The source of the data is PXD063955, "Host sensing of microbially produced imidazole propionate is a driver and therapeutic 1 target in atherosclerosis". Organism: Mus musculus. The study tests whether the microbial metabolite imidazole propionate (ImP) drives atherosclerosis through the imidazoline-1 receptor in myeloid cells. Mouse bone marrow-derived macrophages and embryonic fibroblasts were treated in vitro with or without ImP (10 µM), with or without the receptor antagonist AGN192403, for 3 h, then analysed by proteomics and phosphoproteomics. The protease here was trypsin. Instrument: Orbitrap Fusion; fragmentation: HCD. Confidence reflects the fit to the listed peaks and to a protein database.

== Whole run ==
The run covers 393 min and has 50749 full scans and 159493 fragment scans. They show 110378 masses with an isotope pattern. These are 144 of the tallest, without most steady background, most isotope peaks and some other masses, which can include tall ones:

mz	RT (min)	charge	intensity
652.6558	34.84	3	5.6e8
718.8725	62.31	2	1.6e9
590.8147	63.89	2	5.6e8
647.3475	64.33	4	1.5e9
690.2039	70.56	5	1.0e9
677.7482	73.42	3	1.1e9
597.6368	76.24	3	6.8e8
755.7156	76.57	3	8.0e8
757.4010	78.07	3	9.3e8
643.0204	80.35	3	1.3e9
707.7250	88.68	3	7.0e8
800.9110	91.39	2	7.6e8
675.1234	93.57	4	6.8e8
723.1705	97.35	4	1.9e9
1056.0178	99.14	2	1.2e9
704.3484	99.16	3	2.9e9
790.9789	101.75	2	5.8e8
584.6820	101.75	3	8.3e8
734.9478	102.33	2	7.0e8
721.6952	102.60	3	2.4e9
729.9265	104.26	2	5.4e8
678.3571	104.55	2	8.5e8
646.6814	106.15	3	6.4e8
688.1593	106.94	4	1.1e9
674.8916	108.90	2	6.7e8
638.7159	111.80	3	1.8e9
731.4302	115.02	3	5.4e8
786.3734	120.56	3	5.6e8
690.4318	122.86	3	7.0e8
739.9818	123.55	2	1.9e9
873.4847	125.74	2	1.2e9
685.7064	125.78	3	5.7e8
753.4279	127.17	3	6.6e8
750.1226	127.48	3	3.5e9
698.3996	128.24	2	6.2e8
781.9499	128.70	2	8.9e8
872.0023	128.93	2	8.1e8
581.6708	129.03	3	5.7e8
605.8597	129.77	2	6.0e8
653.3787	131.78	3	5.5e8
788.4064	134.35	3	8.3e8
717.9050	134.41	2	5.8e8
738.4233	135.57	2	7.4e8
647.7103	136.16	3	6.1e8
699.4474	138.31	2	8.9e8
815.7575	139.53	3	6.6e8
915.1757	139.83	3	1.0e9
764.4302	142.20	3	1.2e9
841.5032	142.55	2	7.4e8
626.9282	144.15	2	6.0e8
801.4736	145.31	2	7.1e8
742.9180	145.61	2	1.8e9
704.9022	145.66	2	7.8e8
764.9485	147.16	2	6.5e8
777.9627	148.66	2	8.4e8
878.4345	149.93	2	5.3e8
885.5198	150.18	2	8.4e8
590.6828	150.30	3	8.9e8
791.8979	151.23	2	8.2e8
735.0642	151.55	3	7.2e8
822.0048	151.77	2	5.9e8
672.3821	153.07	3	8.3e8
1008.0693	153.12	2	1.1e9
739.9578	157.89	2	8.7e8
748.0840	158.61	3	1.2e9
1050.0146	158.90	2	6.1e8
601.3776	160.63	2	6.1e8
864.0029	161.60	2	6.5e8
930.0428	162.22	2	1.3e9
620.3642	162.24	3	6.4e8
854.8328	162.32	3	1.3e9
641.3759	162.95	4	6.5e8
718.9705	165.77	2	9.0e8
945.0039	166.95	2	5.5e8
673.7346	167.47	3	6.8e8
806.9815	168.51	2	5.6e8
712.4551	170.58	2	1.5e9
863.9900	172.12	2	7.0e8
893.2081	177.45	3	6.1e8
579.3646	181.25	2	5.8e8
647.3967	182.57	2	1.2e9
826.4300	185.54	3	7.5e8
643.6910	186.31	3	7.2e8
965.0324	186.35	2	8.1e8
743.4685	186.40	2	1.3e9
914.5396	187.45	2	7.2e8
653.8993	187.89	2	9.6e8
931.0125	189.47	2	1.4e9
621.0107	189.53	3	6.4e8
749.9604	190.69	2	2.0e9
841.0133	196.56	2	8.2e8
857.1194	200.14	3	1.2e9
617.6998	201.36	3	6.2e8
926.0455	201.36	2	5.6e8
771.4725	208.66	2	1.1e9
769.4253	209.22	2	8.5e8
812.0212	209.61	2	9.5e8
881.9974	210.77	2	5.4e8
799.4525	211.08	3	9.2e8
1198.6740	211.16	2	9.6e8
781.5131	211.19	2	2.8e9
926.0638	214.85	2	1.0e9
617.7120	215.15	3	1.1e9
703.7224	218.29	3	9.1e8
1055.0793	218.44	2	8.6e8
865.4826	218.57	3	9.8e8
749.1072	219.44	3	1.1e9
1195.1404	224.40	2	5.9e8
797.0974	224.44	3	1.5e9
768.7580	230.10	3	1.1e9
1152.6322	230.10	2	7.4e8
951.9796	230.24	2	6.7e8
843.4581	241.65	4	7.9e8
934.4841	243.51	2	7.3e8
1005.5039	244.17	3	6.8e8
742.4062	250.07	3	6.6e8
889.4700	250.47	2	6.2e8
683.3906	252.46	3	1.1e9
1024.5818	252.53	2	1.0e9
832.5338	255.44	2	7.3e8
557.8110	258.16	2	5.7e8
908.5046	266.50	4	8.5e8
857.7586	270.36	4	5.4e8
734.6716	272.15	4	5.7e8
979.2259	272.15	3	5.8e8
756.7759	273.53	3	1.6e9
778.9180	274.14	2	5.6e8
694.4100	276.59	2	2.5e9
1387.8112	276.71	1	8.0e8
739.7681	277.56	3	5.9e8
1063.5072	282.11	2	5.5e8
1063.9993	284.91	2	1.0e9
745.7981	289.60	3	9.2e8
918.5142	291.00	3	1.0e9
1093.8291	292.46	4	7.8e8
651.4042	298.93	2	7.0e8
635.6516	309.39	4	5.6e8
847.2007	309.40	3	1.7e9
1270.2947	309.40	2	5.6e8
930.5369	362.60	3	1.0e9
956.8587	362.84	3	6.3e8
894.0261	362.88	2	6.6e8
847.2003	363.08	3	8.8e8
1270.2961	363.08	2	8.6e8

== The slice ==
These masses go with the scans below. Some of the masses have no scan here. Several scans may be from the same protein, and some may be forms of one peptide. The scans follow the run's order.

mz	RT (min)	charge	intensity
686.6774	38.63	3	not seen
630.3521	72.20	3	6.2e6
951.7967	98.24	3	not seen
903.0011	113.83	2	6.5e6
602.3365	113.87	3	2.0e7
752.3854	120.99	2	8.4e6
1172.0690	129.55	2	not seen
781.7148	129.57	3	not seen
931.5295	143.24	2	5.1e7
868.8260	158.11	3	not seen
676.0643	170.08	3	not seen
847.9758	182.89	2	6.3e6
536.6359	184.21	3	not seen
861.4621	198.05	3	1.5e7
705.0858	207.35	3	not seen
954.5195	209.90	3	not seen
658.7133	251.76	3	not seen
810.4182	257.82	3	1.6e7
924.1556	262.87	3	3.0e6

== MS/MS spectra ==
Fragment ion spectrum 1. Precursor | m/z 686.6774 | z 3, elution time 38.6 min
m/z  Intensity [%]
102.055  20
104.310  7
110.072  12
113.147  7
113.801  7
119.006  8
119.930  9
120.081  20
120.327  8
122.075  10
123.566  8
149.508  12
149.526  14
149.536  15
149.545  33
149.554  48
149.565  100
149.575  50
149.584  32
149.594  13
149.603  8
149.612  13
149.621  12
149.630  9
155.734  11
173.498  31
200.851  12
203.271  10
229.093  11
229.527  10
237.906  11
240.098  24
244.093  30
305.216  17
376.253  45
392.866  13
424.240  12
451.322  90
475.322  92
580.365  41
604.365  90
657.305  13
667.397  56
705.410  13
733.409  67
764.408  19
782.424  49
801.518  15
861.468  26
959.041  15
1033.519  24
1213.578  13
Fragment ions: 451.322 (y1 +K[TMTpro]); 580.365 (y2 +E); 667.397 (y3 +S); 782.424 (y4 +D); 376.253 (b1 +[TMTpro]-A); 475.322 (b2 +V); 604.365 (b3 +E); 733.409 (b4 +E); 861.468 (b5 +Q); 1033.519 (b7 +GD); 764.408 (y4-H2O); 705.410 (a4); 244.093 (int DQ); 102.055 (imm E); 305.216 (tag ion)
Possible sequences:
  [TMTpro]-AVEEQGDDQDSEK[TMTpro] (99%)
From: Heterogeneous nuclear ribonucleoprotein U-like protein 2 (Hnrnpul2, Q00PI9)

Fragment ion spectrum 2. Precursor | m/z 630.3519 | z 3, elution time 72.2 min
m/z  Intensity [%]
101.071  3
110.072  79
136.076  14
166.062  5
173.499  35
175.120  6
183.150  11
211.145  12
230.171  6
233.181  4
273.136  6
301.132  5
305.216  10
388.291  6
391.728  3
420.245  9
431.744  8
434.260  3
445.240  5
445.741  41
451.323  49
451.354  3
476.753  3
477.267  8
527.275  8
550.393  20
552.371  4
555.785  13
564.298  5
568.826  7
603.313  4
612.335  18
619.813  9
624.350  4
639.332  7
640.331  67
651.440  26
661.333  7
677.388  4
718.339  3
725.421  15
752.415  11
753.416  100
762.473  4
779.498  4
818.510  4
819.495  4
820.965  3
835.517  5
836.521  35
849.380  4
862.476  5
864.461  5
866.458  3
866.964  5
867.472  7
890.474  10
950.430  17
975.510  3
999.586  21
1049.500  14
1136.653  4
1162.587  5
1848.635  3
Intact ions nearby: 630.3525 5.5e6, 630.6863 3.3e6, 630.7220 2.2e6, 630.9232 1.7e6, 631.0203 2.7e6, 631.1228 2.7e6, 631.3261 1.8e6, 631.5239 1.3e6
Fragment ions: 451.323 (y1 +K[TMTpro]); 550.393 (y2 +V); 651.440 (y3 +T); 779.498 (y4 +Q); 836.521 (y5 +G); 999.586 (y6 +Y); 1136.653 (y7 +H); 568.826 (y7^2); 420.245 (b1 +[TMTpro]-D); 477.267 (b2 +G); 640.331 (b3 +Y); 753.416 (b4 +I); 890.474 (b5 +H); 445.741 (b5^2); 527.275 (b6^2 +Y); 555.785 (b7^2 +G); 619.813 (b8^2 +Q); 762.473 (y4-NH3); 818.510 (y5-H2O); 819.495 (y5-NH3); 661.333 (b9-H2O^2); 612.335 (a3); 725.421 (a4); 862.476 (a5); 624.350 (precursor-H2O^3); 273.136 (int HY-CO); 301.132 (int HY); 101.071 (imm Q); 110.072 (imm H); 136.076 (imm Y); 305.216 (tag ion)
Possible sequences:
  [TMTpro]-DGYIHYGQTVK[TMTpro] (99%)
From: Recombining binding protein suppressor of hairless (Rbpj, P31266)

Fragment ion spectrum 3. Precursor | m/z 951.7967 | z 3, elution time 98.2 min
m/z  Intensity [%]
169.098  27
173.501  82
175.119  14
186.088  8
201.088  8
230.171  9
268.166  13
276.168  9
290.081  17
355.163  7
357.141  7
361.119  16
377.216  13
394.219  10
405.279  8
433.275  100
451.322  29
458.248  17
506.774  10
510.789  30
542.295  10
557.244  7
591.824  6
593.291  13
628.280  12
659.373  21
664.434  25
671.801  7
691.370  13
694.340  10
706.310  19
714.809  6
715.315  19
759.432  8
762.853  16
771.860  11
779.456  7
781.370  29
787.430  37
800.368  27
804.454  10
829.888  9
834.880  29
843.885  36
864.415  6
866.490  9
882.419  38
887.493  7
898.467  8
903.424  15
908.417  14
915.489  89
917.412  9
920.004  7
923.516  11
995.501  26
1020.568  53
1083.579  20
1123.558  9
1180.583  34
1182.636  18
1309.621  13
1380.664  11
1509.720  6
Fragment ions: 451.322 (y1 +K[TMTpro]); 664.434 (y4 +GGV); 779.456 (y5 +D); 866.490 (y6 +S); 923.516 (y7 +G); 1020.568 (y8 +P); 510.789 (y8^2); 691.370 (b3 +[TMTpro]-RDD); 628.280 (b8^2); 671.801 (b9^2 +S); 715.315 (b10^2 +S); 771.860 (b11^2 +L); 800.368 (b12^2 +G); 843.885 (b13^2 +S); 917.412 (b14^2 +F); 706.310 (b10-H2O^2); 762.853 (b11-H2O^2); 834.880 (b13-H2O^2); 908.417 (b14-H2O^2); 357.141 (int PGSD)
Possible sequences:
  [TMTpro]-RDDEC[Carbamidomethyl]SSTSSLGSFPGSDGGVK[TMTpro] (99%)
From: Ubiquitin carboxyl-terminal hydrolase 4 (Usp4, P35123)
Probable co-eluting peptide: [TMTpro]-QPEQQPAVC[Carbamidomethyl]EAEGQLTSTSETTR, charge 3, m/z 951.13; its peaks: 175.119 (y1); 276.168 (y2); 377.216 (y3); 593.291 (y5); 659.373 (b3); 694.340 (y6); 781.370 (y7); 787.430 (b4); 882.419 (y8); 915.489 (b5); 995.501 (y9); 1083.579 (b7); 1123.558 (y10); 1180.583 (y11); 1309.621 (y12); 1380.664 (y13)

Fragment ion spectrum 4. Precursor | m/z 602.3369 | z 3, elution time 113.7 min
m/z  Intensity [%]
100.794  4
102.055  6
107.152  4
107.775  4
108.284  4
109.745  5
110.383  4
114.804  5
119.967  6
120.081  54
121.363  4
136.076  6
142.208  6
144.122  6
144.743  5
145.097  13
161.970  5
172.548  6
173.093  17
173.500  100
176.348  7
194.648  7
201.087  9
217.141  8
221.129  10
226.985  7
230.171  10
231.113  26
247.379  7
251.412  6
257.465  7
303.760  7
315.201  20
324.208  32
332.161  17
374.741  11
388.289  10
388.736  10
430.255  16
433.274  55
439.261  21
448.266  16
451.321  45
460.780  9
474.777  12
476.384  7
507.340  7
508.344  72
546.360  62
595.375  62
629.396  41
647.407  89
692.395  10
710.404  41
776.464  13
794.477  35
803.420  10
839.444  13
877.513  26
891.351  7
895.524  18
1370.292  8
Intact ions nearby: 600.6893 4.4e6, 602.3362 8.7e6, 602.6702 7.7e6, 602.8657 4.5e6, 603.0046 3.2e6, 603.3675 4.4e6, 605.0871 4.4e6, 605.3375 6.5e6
Fragment ions: 451.321 (y1 +K[TMTpro]); 508.344 (y2 +G); 595.375 (y3 +S); 710.404 (y4 +D); 839.444 (y5 +E); 433.274 (b1 +[TMTpro]-Q); 546.360 (b2 +L); 647.407 (b3 +T); 794.477 (b4 +F); 895.524 (b5 +T); 692.395 (y4-H2O); 629.396 (b3-H2O); 776.464 (b4-H2O); 877.513 (b5-H2O); 145.097 (int TA-CO); 173.093 (int TA); 201.087 (int AE); 102.055 (imm E); 120.081 (imm F)
Possible sequences:
  [TMTpro]-QLTFTAEDSGK[TMTpro] (99%)
From: Translin-associated protein X (Tsnax, Q9QZE7)

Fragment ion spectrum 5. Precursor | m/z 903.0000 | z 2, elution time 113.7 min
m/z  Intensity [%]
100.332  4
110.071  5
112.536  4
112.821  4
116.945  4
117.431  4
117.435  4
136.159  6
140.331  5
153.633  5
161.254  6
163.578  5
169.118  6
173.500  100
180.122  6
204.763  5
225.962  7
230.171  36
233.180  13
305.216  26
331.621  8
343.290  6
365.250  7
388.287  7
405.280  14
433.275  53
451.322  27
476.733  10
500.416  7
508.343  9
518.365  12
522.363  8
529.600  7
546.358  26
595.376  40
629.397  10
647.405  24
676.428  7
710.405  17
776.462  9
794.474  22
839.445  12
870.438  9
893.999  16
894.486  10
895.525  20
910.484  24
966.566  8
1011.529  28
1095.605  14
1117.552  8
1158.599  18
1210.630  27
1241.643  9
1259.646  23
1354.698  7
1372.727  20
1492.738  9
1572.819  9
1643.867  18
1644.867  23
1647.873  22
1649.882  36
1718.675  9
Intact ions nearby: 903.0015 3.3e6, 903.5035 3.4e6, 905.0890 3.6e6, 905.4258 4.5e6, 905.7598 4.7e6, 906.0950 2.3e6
The same neutral mass as scan 4, in a different charge state and at about the same time. Shared peaks include that scan's b3, b4, b5, y1, y2, y3, y4 and y5.
Fragment ions: 451.322 (y1 +K[TMTpro]); 508.343 (y2 +G); 595.376 (y3 +S); 710.405 (y4 +D); 839.445 (y5 +E); 910.484 (y6 +A); 1011.529 (y7 +T); 1158.599 (y8 +F); 1259.646 (y9 +T); 1372.727 (y10 +L); 433.275 (b1 +[TMTpro]-Q); 546.358 (b2 +L); 647.405 (b3 +T); 794.474 (b4 +F); 895.525 (b5 +T); 966.566 (b6 +A); 1095.605 (b7 +E); 1210.630 (b8 +D); 1354.698 (b10 +SG); 1241.643 (y9-H2O); 629.397 (b3-H2O); 776.462 (b4-H2O); 405.280 (a1); 518.365 (a2); 893.999 (precursor-H2O^2); 894.486 (precursor-NH3^2); 305.216 (tag ion)
Possible sequences:
  [TMTpro]-QLTFTAEDSGK[TMTpro] (99%)
From: Translin-associated protein X (Tsnax, Q9QZE7)

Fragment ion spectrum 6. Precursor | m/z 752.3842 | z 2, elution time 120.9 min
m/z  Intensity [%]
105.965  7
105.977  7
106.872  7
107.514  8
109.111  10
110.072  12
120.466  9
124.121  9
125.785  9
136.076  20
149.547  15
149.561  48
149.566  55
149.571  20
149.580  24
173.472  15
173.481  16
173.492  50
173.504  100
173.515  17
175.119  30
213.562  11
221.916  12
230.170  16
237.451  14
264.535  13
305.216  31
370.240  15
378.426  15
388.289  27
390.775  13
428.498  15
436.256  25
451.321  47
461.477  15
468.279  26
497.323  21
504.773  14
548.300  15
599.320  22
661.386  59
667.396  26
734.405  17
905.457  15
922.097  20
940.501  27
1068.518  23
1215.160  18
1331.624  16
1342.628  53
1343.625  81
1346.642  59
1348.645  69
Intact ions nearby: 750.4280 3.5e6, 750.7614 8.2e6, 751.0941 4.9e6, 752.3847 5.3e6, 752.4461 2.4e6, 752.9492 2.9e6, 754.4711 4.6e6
Fragment ions: 175.119 (y1 +R); 905.457 (y7); 1068.518 (y8 +Y); 436.256 (b1 +[TMTpro]-M); 599.320 (b2 +Y); 136.076 (imm Y); 305.216 (tag ion)
Possible sequences:
  [TMTpro]-MYLC[Carbamidomethyl]LSQER (35%)
From: Recombining binding protein suppressor of hairless (Rbpj, P31266), if the peptide is right

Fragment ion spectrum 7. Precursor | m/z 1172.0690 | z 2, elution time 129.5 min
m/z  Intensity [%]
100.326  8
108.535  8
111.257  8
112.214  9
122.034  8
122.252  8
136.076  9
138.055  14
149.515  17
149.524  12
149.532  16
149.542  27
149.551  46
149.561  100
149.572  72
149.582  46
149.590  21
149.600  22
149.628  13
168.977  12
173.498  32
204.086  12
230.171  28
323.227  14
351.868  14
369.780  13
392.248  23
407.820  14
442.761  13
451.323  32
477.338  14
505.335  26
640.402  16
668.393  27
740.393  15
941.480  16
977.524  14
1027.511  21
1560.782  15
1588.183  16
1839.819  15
Fragment ions: 451.323 (y1 +K[TMTpro]); 740.393 (y3 +C[Carbamidomethyl]E); 1027.511 (y6 +SEA); 392.248 (b1 +[TMTpro]-S); 505.335 (b2 +L); 668.393 (b3 +Y); 477.338 (a2); 640.402 (a3); 136.076 (imm Y)
Possible sequences:
  [TMTpro]-SLYFDEQESEAC[Carbamidomethyl]EK[TMTpro] (90%)
From: Ubiquitin carboxyl-terminal hydrolase 4 (Usp4, P35123)

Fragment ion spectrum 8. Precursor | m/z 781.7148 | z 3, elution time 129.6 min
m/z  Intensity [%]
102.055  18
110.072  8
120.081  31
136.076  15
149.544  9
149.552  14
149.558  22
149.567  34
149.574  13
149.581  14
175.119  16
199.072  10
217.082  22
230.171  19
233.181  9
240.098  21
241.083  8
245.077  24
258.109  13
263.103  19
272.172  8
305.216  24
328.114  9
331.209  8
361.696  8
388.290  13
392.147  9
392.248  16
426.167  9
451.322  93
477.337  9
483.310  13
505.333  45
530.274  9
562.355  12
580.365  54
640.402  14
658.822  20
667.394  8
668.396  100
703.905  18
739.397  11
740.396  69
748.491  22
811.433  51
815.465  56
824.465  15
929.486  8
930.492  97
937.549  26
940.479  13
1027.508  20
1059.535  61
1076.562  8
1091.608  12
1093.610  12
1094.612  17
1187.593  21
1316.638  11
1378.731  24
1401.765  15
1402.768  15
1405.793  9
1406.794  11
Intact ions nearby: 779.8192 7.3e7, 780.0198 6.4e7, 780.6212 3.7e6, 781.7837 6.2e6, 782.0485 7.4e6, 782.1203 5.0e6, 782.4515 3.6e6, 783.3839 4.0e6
The same neutral mass as scan 7, in a different charge state and at about the same time. The peaks in common include that scan's b1, b2, b3, y1, y3 and y6.
Fragment ions: 451.322 (y1 +K[TMTpro]); 580.365 (y2 +E); 740.396 (y3 +C[Carbamidomethyl]); 811.433 (y4 +A); 940.479 (y5 +E); 1027.508 (y6 +S); 392.248 (b1 +[TMTpro]-S); 505.333 (b2 +L); 668.396 (b3 +Y); 815.465 (b4 +F); 930.492 (b5 +D); 1059.535 (b6 +E); 1187.593 (b7 +Q); 1316.638 (b8 +E); 562.355 (y2-H2O); 361.696 (y3-H2O^2); 477.337 (a2); 640.402 (a3); 199.072 (int ES-H2O); 217.082 (int ES); 240.098 (int EQ-H2O); 245.077 (int DE); 258.109 (int EQ); 263.103 (int FD); 392.147 (int FDE); 426.167 (int YFD); 102.055 (imm E); 120.081 (imm F); 136.076 (imm Y); 305.216 (tag ion)
Possible sequences:
  [TMTpro]-SLYFDEQESEAC[Carbamidomethyl]EK[TMTpro] (99%)
From: Ubiquitin carboxyl-terminal hydrolase 4 (Usp4, P35123)

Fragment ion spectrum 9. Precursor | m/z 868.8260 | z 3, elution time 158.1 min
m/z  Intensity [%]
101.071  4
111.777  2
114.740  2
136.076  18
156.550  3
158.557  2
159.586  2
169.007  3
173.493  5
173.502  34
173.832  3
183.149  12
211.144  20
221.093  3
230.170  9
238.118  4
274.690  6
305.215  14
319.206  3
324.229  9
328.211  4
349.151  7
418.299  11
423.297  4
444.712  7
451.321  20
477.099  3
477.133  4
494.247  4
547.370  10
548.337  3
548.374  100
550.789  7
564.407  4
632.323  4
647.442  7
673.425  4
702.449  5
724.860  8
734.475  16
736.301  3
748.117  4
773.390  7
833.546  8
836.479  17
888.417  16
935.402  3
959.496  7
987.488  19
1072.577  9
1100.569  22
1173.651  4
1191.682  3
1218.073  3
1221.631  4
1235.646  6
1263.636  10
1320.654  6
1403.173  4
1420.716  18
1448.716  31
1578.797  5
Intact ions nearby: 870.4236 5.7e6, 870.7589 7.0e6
Fragment ions: 451.321 (y1 +K[TMTpro]); 548.374 (y2 +P); 274.690 (y2^2); 647.442 (y3 +V); 324.229 (y3^2); 734.475 (y4 +S); 833.546 (y5 +V); 888.417 (b10); 444.712 (b10^2); 987.488 (b11 +V); 494.247 (b11^2); 1100.569 (b12 +L); 550.789 (b12^2); 1263.636 (b13 +Y); 632.323 (b13^2); 1320.654 (b14 +G); 1448.716 (b15 +Q); 724.860 (b15^2); 773.390 (b16^2 +P); 959.496 (a11); 1072.577 (a12); 1235.646 (a13); 1420.716 (a15); 183.149 (int PL-CO); 211.144 (int PL); 221.093 (int YG); 349.151 (int YGQ); 423.297 (int PLLV); 101.071 (imm Q); 136.076 (imm Y); 305.215 (tag ion)
Possible sequences:
  SRPSSASSGAVLYGQPLLVSVPK[TMTpro] (99%)
From: Ubiquitin carboxyl-terminal hydrolase 4 (Usp4, P35123)

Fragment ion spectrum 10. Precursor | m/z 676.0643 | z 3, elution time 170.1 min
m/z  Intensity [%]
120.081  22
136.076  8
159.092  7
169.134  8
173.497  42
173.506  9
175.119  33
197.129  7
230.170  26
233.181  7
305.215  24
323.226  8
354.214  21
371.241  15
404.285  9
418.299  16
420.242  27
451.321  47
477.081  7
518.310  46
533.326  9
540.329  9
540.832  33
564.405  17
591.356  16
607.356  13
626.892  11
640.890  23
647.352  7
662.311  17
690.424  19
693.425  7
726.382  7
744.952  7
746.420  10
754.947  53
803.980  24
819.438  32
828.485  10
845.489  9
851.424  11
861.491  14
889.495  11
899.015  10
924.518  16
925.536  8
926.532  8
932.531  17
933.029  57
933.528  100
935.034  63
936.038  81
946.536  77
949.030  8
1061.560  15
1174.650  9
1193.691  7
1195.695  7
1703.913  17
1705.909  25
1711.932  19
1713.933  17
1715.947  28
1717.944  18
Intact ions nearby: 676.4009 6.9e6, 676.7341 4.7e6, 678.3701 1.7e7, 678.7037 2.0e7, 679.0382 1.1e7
Fragment ions: 175.119 (y1 +R); 371.241 (y3 +PV); 518.310 (y4 +F); 647.352 (y5 +E); 746.420 (y6 +V); 845.489 (y7 +V); 946.536 (y8 +T); 1061.560 (y9 +D); 1174.650 (y10 +L); 803.980 (y11^2 +K[TMTpro]); 420.242 (b1 +[TMTpro]-D); 540.832 (b4^2 +K[TMTpro]LD); 591.356 (b5^2 +T); 640.890 (b6^2 +V); 690.424 (b7^2 +V); 754.947 (b8^2 +E); 828.485 (b9^2 +F); 926.532 (b11^2 +PV); 354.214 (y3-NH3); 120.081 (imm F); 305.215 (tag ion)
Possible sequences:
  [TMTpro]-DK[TMTpro]LDTVVEFPVR (99%)
From: Ubiquitin carboxyl-terminal hydrolase 4 (Usp4, P35123)

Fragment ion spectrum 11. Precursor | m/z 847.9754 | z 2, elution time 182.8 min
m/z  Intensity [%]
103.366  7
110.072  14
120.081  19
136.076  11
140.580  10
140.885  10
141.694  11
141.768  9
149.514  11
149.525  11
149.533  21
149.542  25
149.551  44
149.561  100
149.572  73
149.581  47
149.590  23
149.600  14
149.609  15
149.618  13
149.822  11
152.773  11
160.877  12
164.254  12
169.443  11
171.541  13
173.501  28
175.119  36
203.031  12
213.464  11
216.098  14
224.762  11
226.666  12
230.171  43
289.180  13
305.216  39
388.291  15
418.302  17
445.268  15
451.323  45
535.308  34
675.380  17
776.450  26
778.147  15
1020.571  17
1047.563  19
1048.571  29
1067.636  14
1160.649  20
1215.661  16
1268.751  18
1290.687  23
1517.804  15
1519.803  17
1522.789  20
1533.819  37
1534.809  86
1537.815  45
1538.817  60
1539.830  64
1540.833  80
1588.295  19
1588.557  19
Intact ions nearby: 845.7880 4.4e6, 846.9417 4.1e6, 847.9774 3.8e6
Fragment ions: 175.119 (y1 +R); 675.380 (y6); 1047.563 (y10); 1160.649 (y11 +L); 535.308 (b2 +[TMTpro]-TE); 776.450 (b5 +LGA); 1020.571 (b7 +LM); 305.216 (tag ion)
Possible sequences:
  [TMTpro]-TELGALMGTTLQR (90%)
From: Ubiquitin carboxyl-terminal hydrolase 4 (Usp4, P35123)

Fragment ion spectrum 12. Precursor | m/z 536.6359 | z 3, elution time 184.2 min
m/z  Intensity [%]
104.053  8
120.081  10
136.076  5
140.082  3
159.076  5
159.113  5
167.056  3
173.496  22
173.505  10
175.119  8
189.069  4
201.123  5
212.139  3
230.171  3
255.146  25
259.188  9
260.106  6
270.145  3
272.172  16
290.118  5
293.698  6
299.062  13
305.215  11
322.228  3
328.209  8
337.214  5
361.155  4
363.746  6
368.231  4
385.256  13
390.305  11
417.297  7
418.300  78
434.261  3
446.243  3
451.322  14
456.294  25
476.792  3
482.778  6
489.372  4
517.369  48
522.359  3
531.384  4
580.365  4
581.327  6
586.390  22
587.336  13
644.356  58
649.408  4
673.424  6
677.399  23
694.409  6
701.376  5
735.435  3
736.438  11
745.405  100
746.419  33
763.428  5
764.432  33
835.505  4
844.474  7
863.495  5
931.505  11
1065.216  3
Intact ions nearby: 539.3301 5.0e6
Fragment ions: 175.119 (y1 +R); 272.172 (y2 +P); 385.256 (y3 +L); 456.294 (y4 +A); 587.336 (y5 +M); 644.356 (y6 +G); 745.405 (y7 +T); 844.474 (y8 +V); 931.505 (y9 +S); 418.300 (b1 +[TMTpro]-L); 517.369 (b2 +V); 677.399 (b3 +C[Carbamidomethyl]); 764.432 (b4 +S); 863.495 (b5 +V); 255.146 (y2-NH3); 368.231 (y3-NH3); 746.419 (b4-H2O); 390.305 (a1); 489.372 (a2); 649.408 (a3); 736.438 (a4); 835.505 (a5); 159.076 (int TG); 189.069 (int GM); 201.123 (int VT); 260.106 (int VC[Carbamidomethyl]); 290.118 (int TGM); 361.155 (int TGMA); 104.053 (imm M); 305.215 (tag ion)
Possible sequences:
  [TMTpro]-LVC[Carbamidomethyl]SVTGMALPR (99%)
From: Recombining binding protein suppressor of hairless (Rbpj, P31266)

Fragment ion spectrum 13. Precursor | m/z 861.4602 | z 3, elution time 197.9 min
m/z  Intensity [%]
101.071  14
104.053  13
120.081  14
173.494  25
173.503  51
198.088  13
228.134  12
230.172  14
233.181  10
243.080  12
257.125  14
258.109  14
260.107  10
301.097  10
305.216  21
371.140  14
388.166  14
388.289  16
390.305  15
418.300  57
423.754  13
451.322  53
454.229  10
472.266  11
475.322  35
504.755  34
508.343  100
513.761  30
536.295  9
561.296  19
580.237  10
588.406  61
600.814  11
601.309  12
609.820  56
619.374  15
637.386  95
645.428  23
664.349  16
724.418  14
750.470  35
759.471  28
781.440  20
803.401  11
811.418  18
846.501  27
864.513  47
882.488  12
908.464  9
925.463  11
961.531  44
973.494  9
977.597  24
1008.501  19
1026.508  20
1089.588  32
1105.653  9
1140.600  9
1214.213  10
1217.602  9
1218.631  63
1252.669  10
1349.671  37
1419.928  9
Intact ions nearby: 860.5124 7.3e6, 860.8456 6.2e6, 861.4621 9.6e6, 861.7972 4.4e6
Fragment ions: 451.322 (y1 +K[TMTpro]); 508.343 (y2 +G); 637.386 (y3 +E); 750.470 (y4 +L); 864.513 (y5 +N); 977.597 (y6 +L); 1105.653 (y7 +Q); 418.300 (b1 +[TMTpro]-I); 475.322 (b2 +G); 588.406 (b3 +I); 645.428 (b4 +G); 759.471 (b5 +N); 846.501 (b6 +S); 961.531 (b7 +D); 1089.588 (b8 +Q); 1218.631 (b9 +E); 1349.671 (b10 +M); 619.374 (y3-H2O); 423.754 (y5-H2O^2); 390.305 (a1); 228.134 (int LN); 257.125 (int QQ); 258.109 (int QE); 260.107 (int MQ); 388.166 (int MQQ); 101.071 (imm Q); 104.053 (imm M); 305.216 (tag ion)
Possible sequences:
  [TMTpro]-IGIGNSDQEMQQLNLEGK[TMTpro] (99%)
From: Recombining binding protein suppressor of hairless (Rbpj, P31266)

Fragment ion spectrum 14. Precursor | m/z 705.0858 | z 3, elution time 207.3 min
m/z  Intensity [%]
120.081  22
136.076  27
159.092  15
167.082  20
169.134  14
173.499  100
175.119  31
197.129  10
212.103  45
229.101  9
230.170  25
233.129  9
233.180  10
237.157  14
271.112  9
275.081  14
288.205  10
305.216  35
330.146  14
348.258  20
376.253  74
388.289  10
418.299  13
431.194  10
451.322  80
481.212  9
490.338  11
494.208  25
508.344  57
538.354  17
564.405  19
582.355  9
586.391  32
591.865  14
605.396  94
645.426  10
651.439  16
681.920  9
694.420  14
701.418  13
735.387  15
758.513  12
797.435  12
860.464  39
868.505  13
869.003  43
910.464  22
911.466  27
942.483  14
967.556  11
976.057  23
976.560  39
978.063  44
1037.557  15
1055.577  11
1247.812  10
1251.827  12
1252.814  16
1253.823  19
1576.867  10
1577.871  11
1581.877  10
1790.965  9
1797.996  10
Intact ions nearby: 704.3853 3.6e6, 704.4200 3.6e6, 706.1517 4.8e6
Fragment ions: no assignments
Possible sequences: unassigned

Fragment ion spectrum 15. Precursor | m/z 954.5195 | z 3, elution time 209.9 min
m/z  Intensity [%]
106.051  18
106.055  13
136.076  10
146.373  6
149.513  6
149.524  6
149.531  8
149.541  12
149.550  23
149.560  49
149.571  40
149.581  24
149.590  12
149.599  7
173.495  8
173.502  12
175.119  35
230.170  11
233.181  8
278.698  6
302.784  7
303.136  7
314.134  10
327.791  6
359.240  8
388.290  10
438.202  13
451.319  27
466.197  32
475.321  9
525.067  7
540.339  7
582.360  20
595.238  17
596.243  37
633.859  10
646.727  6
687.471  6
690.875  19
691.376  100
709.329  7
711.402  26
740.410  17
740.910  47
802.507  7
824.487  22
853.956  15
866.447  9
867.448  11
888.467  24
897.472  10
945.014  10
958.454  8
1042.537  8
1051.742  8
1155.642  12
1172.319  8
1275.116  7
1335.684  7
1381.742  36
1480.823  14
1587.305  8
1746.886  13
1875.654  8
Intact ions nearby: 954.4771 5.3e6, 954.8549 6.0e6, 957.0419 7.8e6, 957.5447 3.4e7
Fragment ions: 451.319 (y1 +K[TMTpro]); 582.360 (y2 +M); 711.402 (y3 +E); 824.487 (y4 +L); 1155.642 (y7 +SIM); 633.859 (b6^2); 1381.742 (b7 +D); 691.376 (b7^2); 1480.823 (b8 +V); 740.910 (b8^2); 853.956 (b10^2 +PE); 897.472 (b11^2 +S); 888.467 (b11-H2O^2); 945.014 (b12-H2O^2); 314.134 (int PES)
Possible sequences:
  [TMTpro]-K[TMTpro]EVEGDDVPESIMLEMK[TMTpro] (99%)
From: Heterogeneous nuclear ribonucleoprotein U-like protein 2 (Hnrnpul2, Q00PI9)

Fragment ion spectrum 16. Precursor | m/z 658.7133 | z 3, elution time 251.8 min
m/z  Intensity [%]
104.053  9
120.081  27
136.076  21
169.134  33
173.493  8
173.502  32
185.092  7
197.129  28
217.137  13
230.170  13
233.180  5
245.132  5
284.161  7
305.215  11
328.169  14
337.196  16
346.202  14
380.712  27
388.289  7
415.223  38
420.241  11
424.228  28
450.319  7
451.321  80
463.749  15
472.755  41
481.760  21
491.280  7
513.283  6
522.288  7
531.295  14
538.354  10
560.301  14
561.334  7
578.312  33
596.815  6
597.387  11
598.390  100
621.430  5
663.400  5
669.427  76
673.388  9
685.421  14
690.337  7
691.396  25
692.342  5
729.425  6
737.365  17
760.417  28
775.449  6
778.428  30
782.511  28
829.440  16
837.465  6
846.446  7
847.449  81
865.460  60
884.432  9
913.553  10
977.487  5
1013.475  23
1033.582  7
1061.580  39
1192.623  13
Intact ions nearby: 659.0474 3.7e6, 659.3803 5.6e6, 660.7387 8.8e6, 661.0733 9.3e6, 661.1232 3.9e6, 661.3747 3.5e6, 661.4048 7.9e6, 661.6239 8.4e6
Fragment ions: 451.321 (y1 +K[TMTpro]); 598.390 (y2 +F); 669.427 (y3 +A); 782.511 (y4 +L); 913.553 (y5 +M); 420.241 (b1 +[TMTpro]-D); 491.280 (b2 +A); 578.312 (b3 +S); 691.396 (b4 +L); 778.428 (b5 +S); 865.460 (b6 +S); 1061.580 (b8 +PV); 1192.623 (b9 +M); 560.301 (b3-H2O); 673.388 (b4-H2O); 760.417 (b5-H2O); 847.449 (b6-H2O); 663.400 (a4); 837.465 (a6); 1033.582 (a8); 169.134 (int PV-CO); 185.092 (int SP); 197.129 (int PV); 217.137 (int ML-CO); 245.132 (int ML); 284.161 (int SPV); 328.169 (int PVM); 104.053 (imm M); 120.081 (imm F); 305.215 (tag ion)
Possible sequences:
  [TMTpro]-DASLSSPVMLAFK[TMTpro] (99%)
From: Translin-associated protein X (Tsnax, Q9QZE7)

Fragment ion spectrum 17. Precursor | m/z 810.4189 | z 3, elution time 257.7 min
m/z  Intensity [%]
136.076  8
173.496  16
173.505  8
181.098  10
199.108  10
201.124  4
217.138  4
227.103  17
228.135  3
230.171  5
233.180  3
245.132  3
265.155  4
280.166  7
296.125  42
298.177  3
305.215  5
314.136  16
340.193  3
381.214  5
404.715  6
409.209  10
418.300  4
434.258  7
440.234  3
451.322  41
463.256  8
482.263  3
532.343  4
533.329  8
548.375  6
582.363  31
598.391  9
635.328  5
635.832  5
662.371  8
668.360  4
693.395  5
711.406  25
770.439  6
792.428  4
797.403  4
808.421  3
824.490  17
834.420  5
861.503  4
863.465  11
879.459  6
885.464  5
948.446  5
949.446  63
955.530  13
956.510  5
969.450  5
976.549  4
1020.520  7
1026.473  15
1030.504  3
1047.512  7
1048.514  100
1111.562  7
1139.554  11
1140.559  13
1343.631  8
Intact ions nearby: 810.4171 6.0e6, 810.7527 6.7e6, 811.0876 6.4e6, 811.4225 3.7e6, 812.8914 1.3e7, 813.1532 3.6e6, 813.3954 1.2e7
Compared with scan 15, this peptide measures about 432.30 Da lighter. The peaks in common include that scan's y1, y2, y3 and y4. Moved by the same mass: scan 15's b7 to 949.446 (b6 here), b8 to 1048.514 (b7 here).
Fragment ions: 451.322 (y1 +K[TMTpro]); 582.363 (y2 +M); 711.406 (y3 +E); 824.490 (y4 +L); 955.530 (y5 +M); 434.258 (b1 +[TMTpro]-E); 533.329 (b2 +V); 662.371 (b3 +E); 834.420 (b5 +GD); 949.446 (b6 +D); 1048.514 (b7 +V); 693.395 (y3-H2O); 1030.504 (b7-H2O); 1343.631 (b10-H2O); 1020.520 (a7); 199.108 (int PE-CO); 201.124 (int SI); 217.138 (int IM-CO); 227.103 (int PE); 245.132 (int IM); 296.125 (int PES-H2O); 314.136 (int PES); 305.215 (tag ion)
Possible sequences:
  [TMTpro]-EVEGDDVPESIMLEMK[TMTpro] (99%)
From: Heterogeneous nuclear ribonucleoprotein U-like protein 2 (Hnrnpul2, Q00PI9)

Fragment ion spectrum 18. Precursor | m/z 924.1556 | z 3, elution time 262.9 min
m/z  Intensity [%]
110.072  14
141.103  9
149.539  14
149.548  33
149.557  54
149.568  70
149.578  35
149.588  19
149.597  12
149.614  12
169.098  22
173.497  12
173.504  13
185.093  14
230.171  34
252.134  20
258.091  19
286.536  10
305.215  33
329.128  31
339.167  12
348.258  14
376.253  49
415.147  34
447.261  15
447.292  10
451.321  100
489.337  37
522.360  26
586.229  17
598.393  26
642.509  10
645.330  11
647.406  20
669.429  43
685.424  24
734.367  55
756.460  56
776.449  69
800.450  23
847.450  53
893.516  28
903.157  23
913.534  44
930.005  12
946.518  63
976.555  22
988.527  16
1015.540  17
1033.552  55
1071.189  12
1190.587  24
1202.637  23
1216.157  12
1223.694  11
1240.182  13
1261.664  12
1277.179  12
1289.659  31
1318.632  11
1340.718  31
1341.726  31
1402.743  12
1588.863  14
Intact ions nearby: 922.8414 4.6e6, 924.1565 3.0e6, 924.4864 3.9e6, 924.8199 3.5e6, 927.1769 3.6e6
Fragment ions: 451.321 (y1 +K[TMTpro]); 598.393 (y2 +F); 685.424 (y3 +S); 800.450 (y4 +D); 913.534 (y5 +L); 1340.718 (y9); 376.253 (b1 +[TMTpro]-A); 447.292 (b2 +A); 734.367 (b5 +DGD); 847.450 (b6 +L); 946.518 (b7 +V); 1033.552 (b8 +S); 1015.540 (b8-H2O); 348.258 (a1); 329.128 (int PC[Carbamidomethyl]A); 305.215 (tag ion); 1341.726 (y9 M+1)
Possible sequences:
  [TMTpro]-AADGDLVSPATQPC[Carbamidomethyl]AVLDSFK[TMTpro] (99%)
From: Gamma-taxilin (Txlng, Q8BHN1)
Probable co-eluting peptide: [TMTpro]-AIGTEPDSDVLSEIM[Oxidation]HSFAK[TMTpro], charge 3, m/z 924.49; its peaks: 489.337 (b2); 522.360 (y2); 647.406 (b4); 669.429 (y3); 756.460 (y4); 776.449 (b5); 893.516 (y5); 988.527 (b7); 1190.587 (b9); 1289.659 (b10); 1402.743 (b11)

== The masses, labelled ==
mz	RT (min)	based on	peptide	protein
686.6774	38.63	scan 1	[TMTpro]-AVEEQGDDQDSEK[TMTpro]	Hnrnpul2
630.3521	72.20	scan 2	[TMTpro]-DGYIHYGQTVK[TMTpro]	Rbpj
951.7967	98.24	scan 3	[TMTpro]-RDDEC[Carbamidomethyl]SSTSSLGSFPGSDGGVK[TMTpro]	Usp4
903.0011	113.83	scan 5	[TMTpro]-QLTFTAEDSGK[TMTpro]	Tsnax
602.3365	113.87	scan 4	[TMTpro]-QLTFTAEDSGK[TMTpro]	Tsnax
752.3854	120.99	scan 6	[TMTpro]-MYLC[Carbamidomethyl]LSQER (only a guess)	Rbpj, if the peptide is right
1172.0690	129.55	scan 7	[TMTpro]-SLYFDEQESEAC[Carbamidomethyl]EK[TMTpro]	Usp4
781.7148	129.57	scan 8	[TMTpro]-SLYFDEQESEAC[Carbamidomethyl]EK[TMTpro]	Usp4
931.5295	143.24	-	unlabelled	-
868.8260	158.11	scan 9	SRPSSASSGAVLYGQPLLVSVPK[TMTpro]	Usp4
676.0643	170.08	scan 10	[TMTpro]-DK[TMTpro]LDTVVEFPVR	Usp4
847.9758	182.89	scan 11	[TMTpro]-TELGALMGTTLQR	Usp4
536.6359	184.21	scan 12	[TMTpro]-LVC[Carbamidomethyl]SVTGMALPR	Rbpj
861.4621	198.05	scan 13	[TMTpro]-IGIGNSDQEMQQLNLEGK[TMTpro]	Rbpj
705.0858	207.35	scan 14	unlabelled	-
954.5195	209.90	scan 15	[TMTpro]-K[TMTpro]EVEGDDVPESIMLEMK[TMTpro]	Hnrnpul2
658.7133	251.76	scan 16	[TMTpro]-DASLSSPVMLAFK[TMTpro]	Tsnax
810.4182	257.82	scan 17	[TMTpro]-EVEGDDVPESIMLEMK[TMTpro]	Hnrnpul2
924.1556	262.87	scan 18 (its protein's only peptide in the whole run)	[TMTpro]-AADGDLVSPATQPC[Carbamidomethyl]AVLDSFK[TMTpro]	Txlng (rests on one peptide)

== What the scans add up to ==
- Scans 1, 15 and 17: 3 peptides of Heterogeneous nuclear ribonucleoprotein U-like protein 2 (Hnrnpul2, Q00PI9). These scans cover residues 173-185 and 575-591 of its 745 residues.
- Scans 2, 12 and 13: 3 peptides of Recombining binding protein suppressor of hairless (Rbpj, P31266). These scans cover residues 129-146 and 265-287 of its 526 residues. Scan 6 may belong here too.
- Scans 3, 7, 8, 9, 10 and 11: 5 peptides of Ubiquitin carboxyl-terminal hydrolase 4 (Usp4, P35123). These scans cover residues 18-30, 589-611, 747-760, 835-846 and 922-943 of its 962 residues.
- Scans 4, 5 and 16: 2 peptides of Translin-associated protein X (Tsnax, Q9QZE7). These scans cover residues 28-40 and 151-161 of its 290 residues.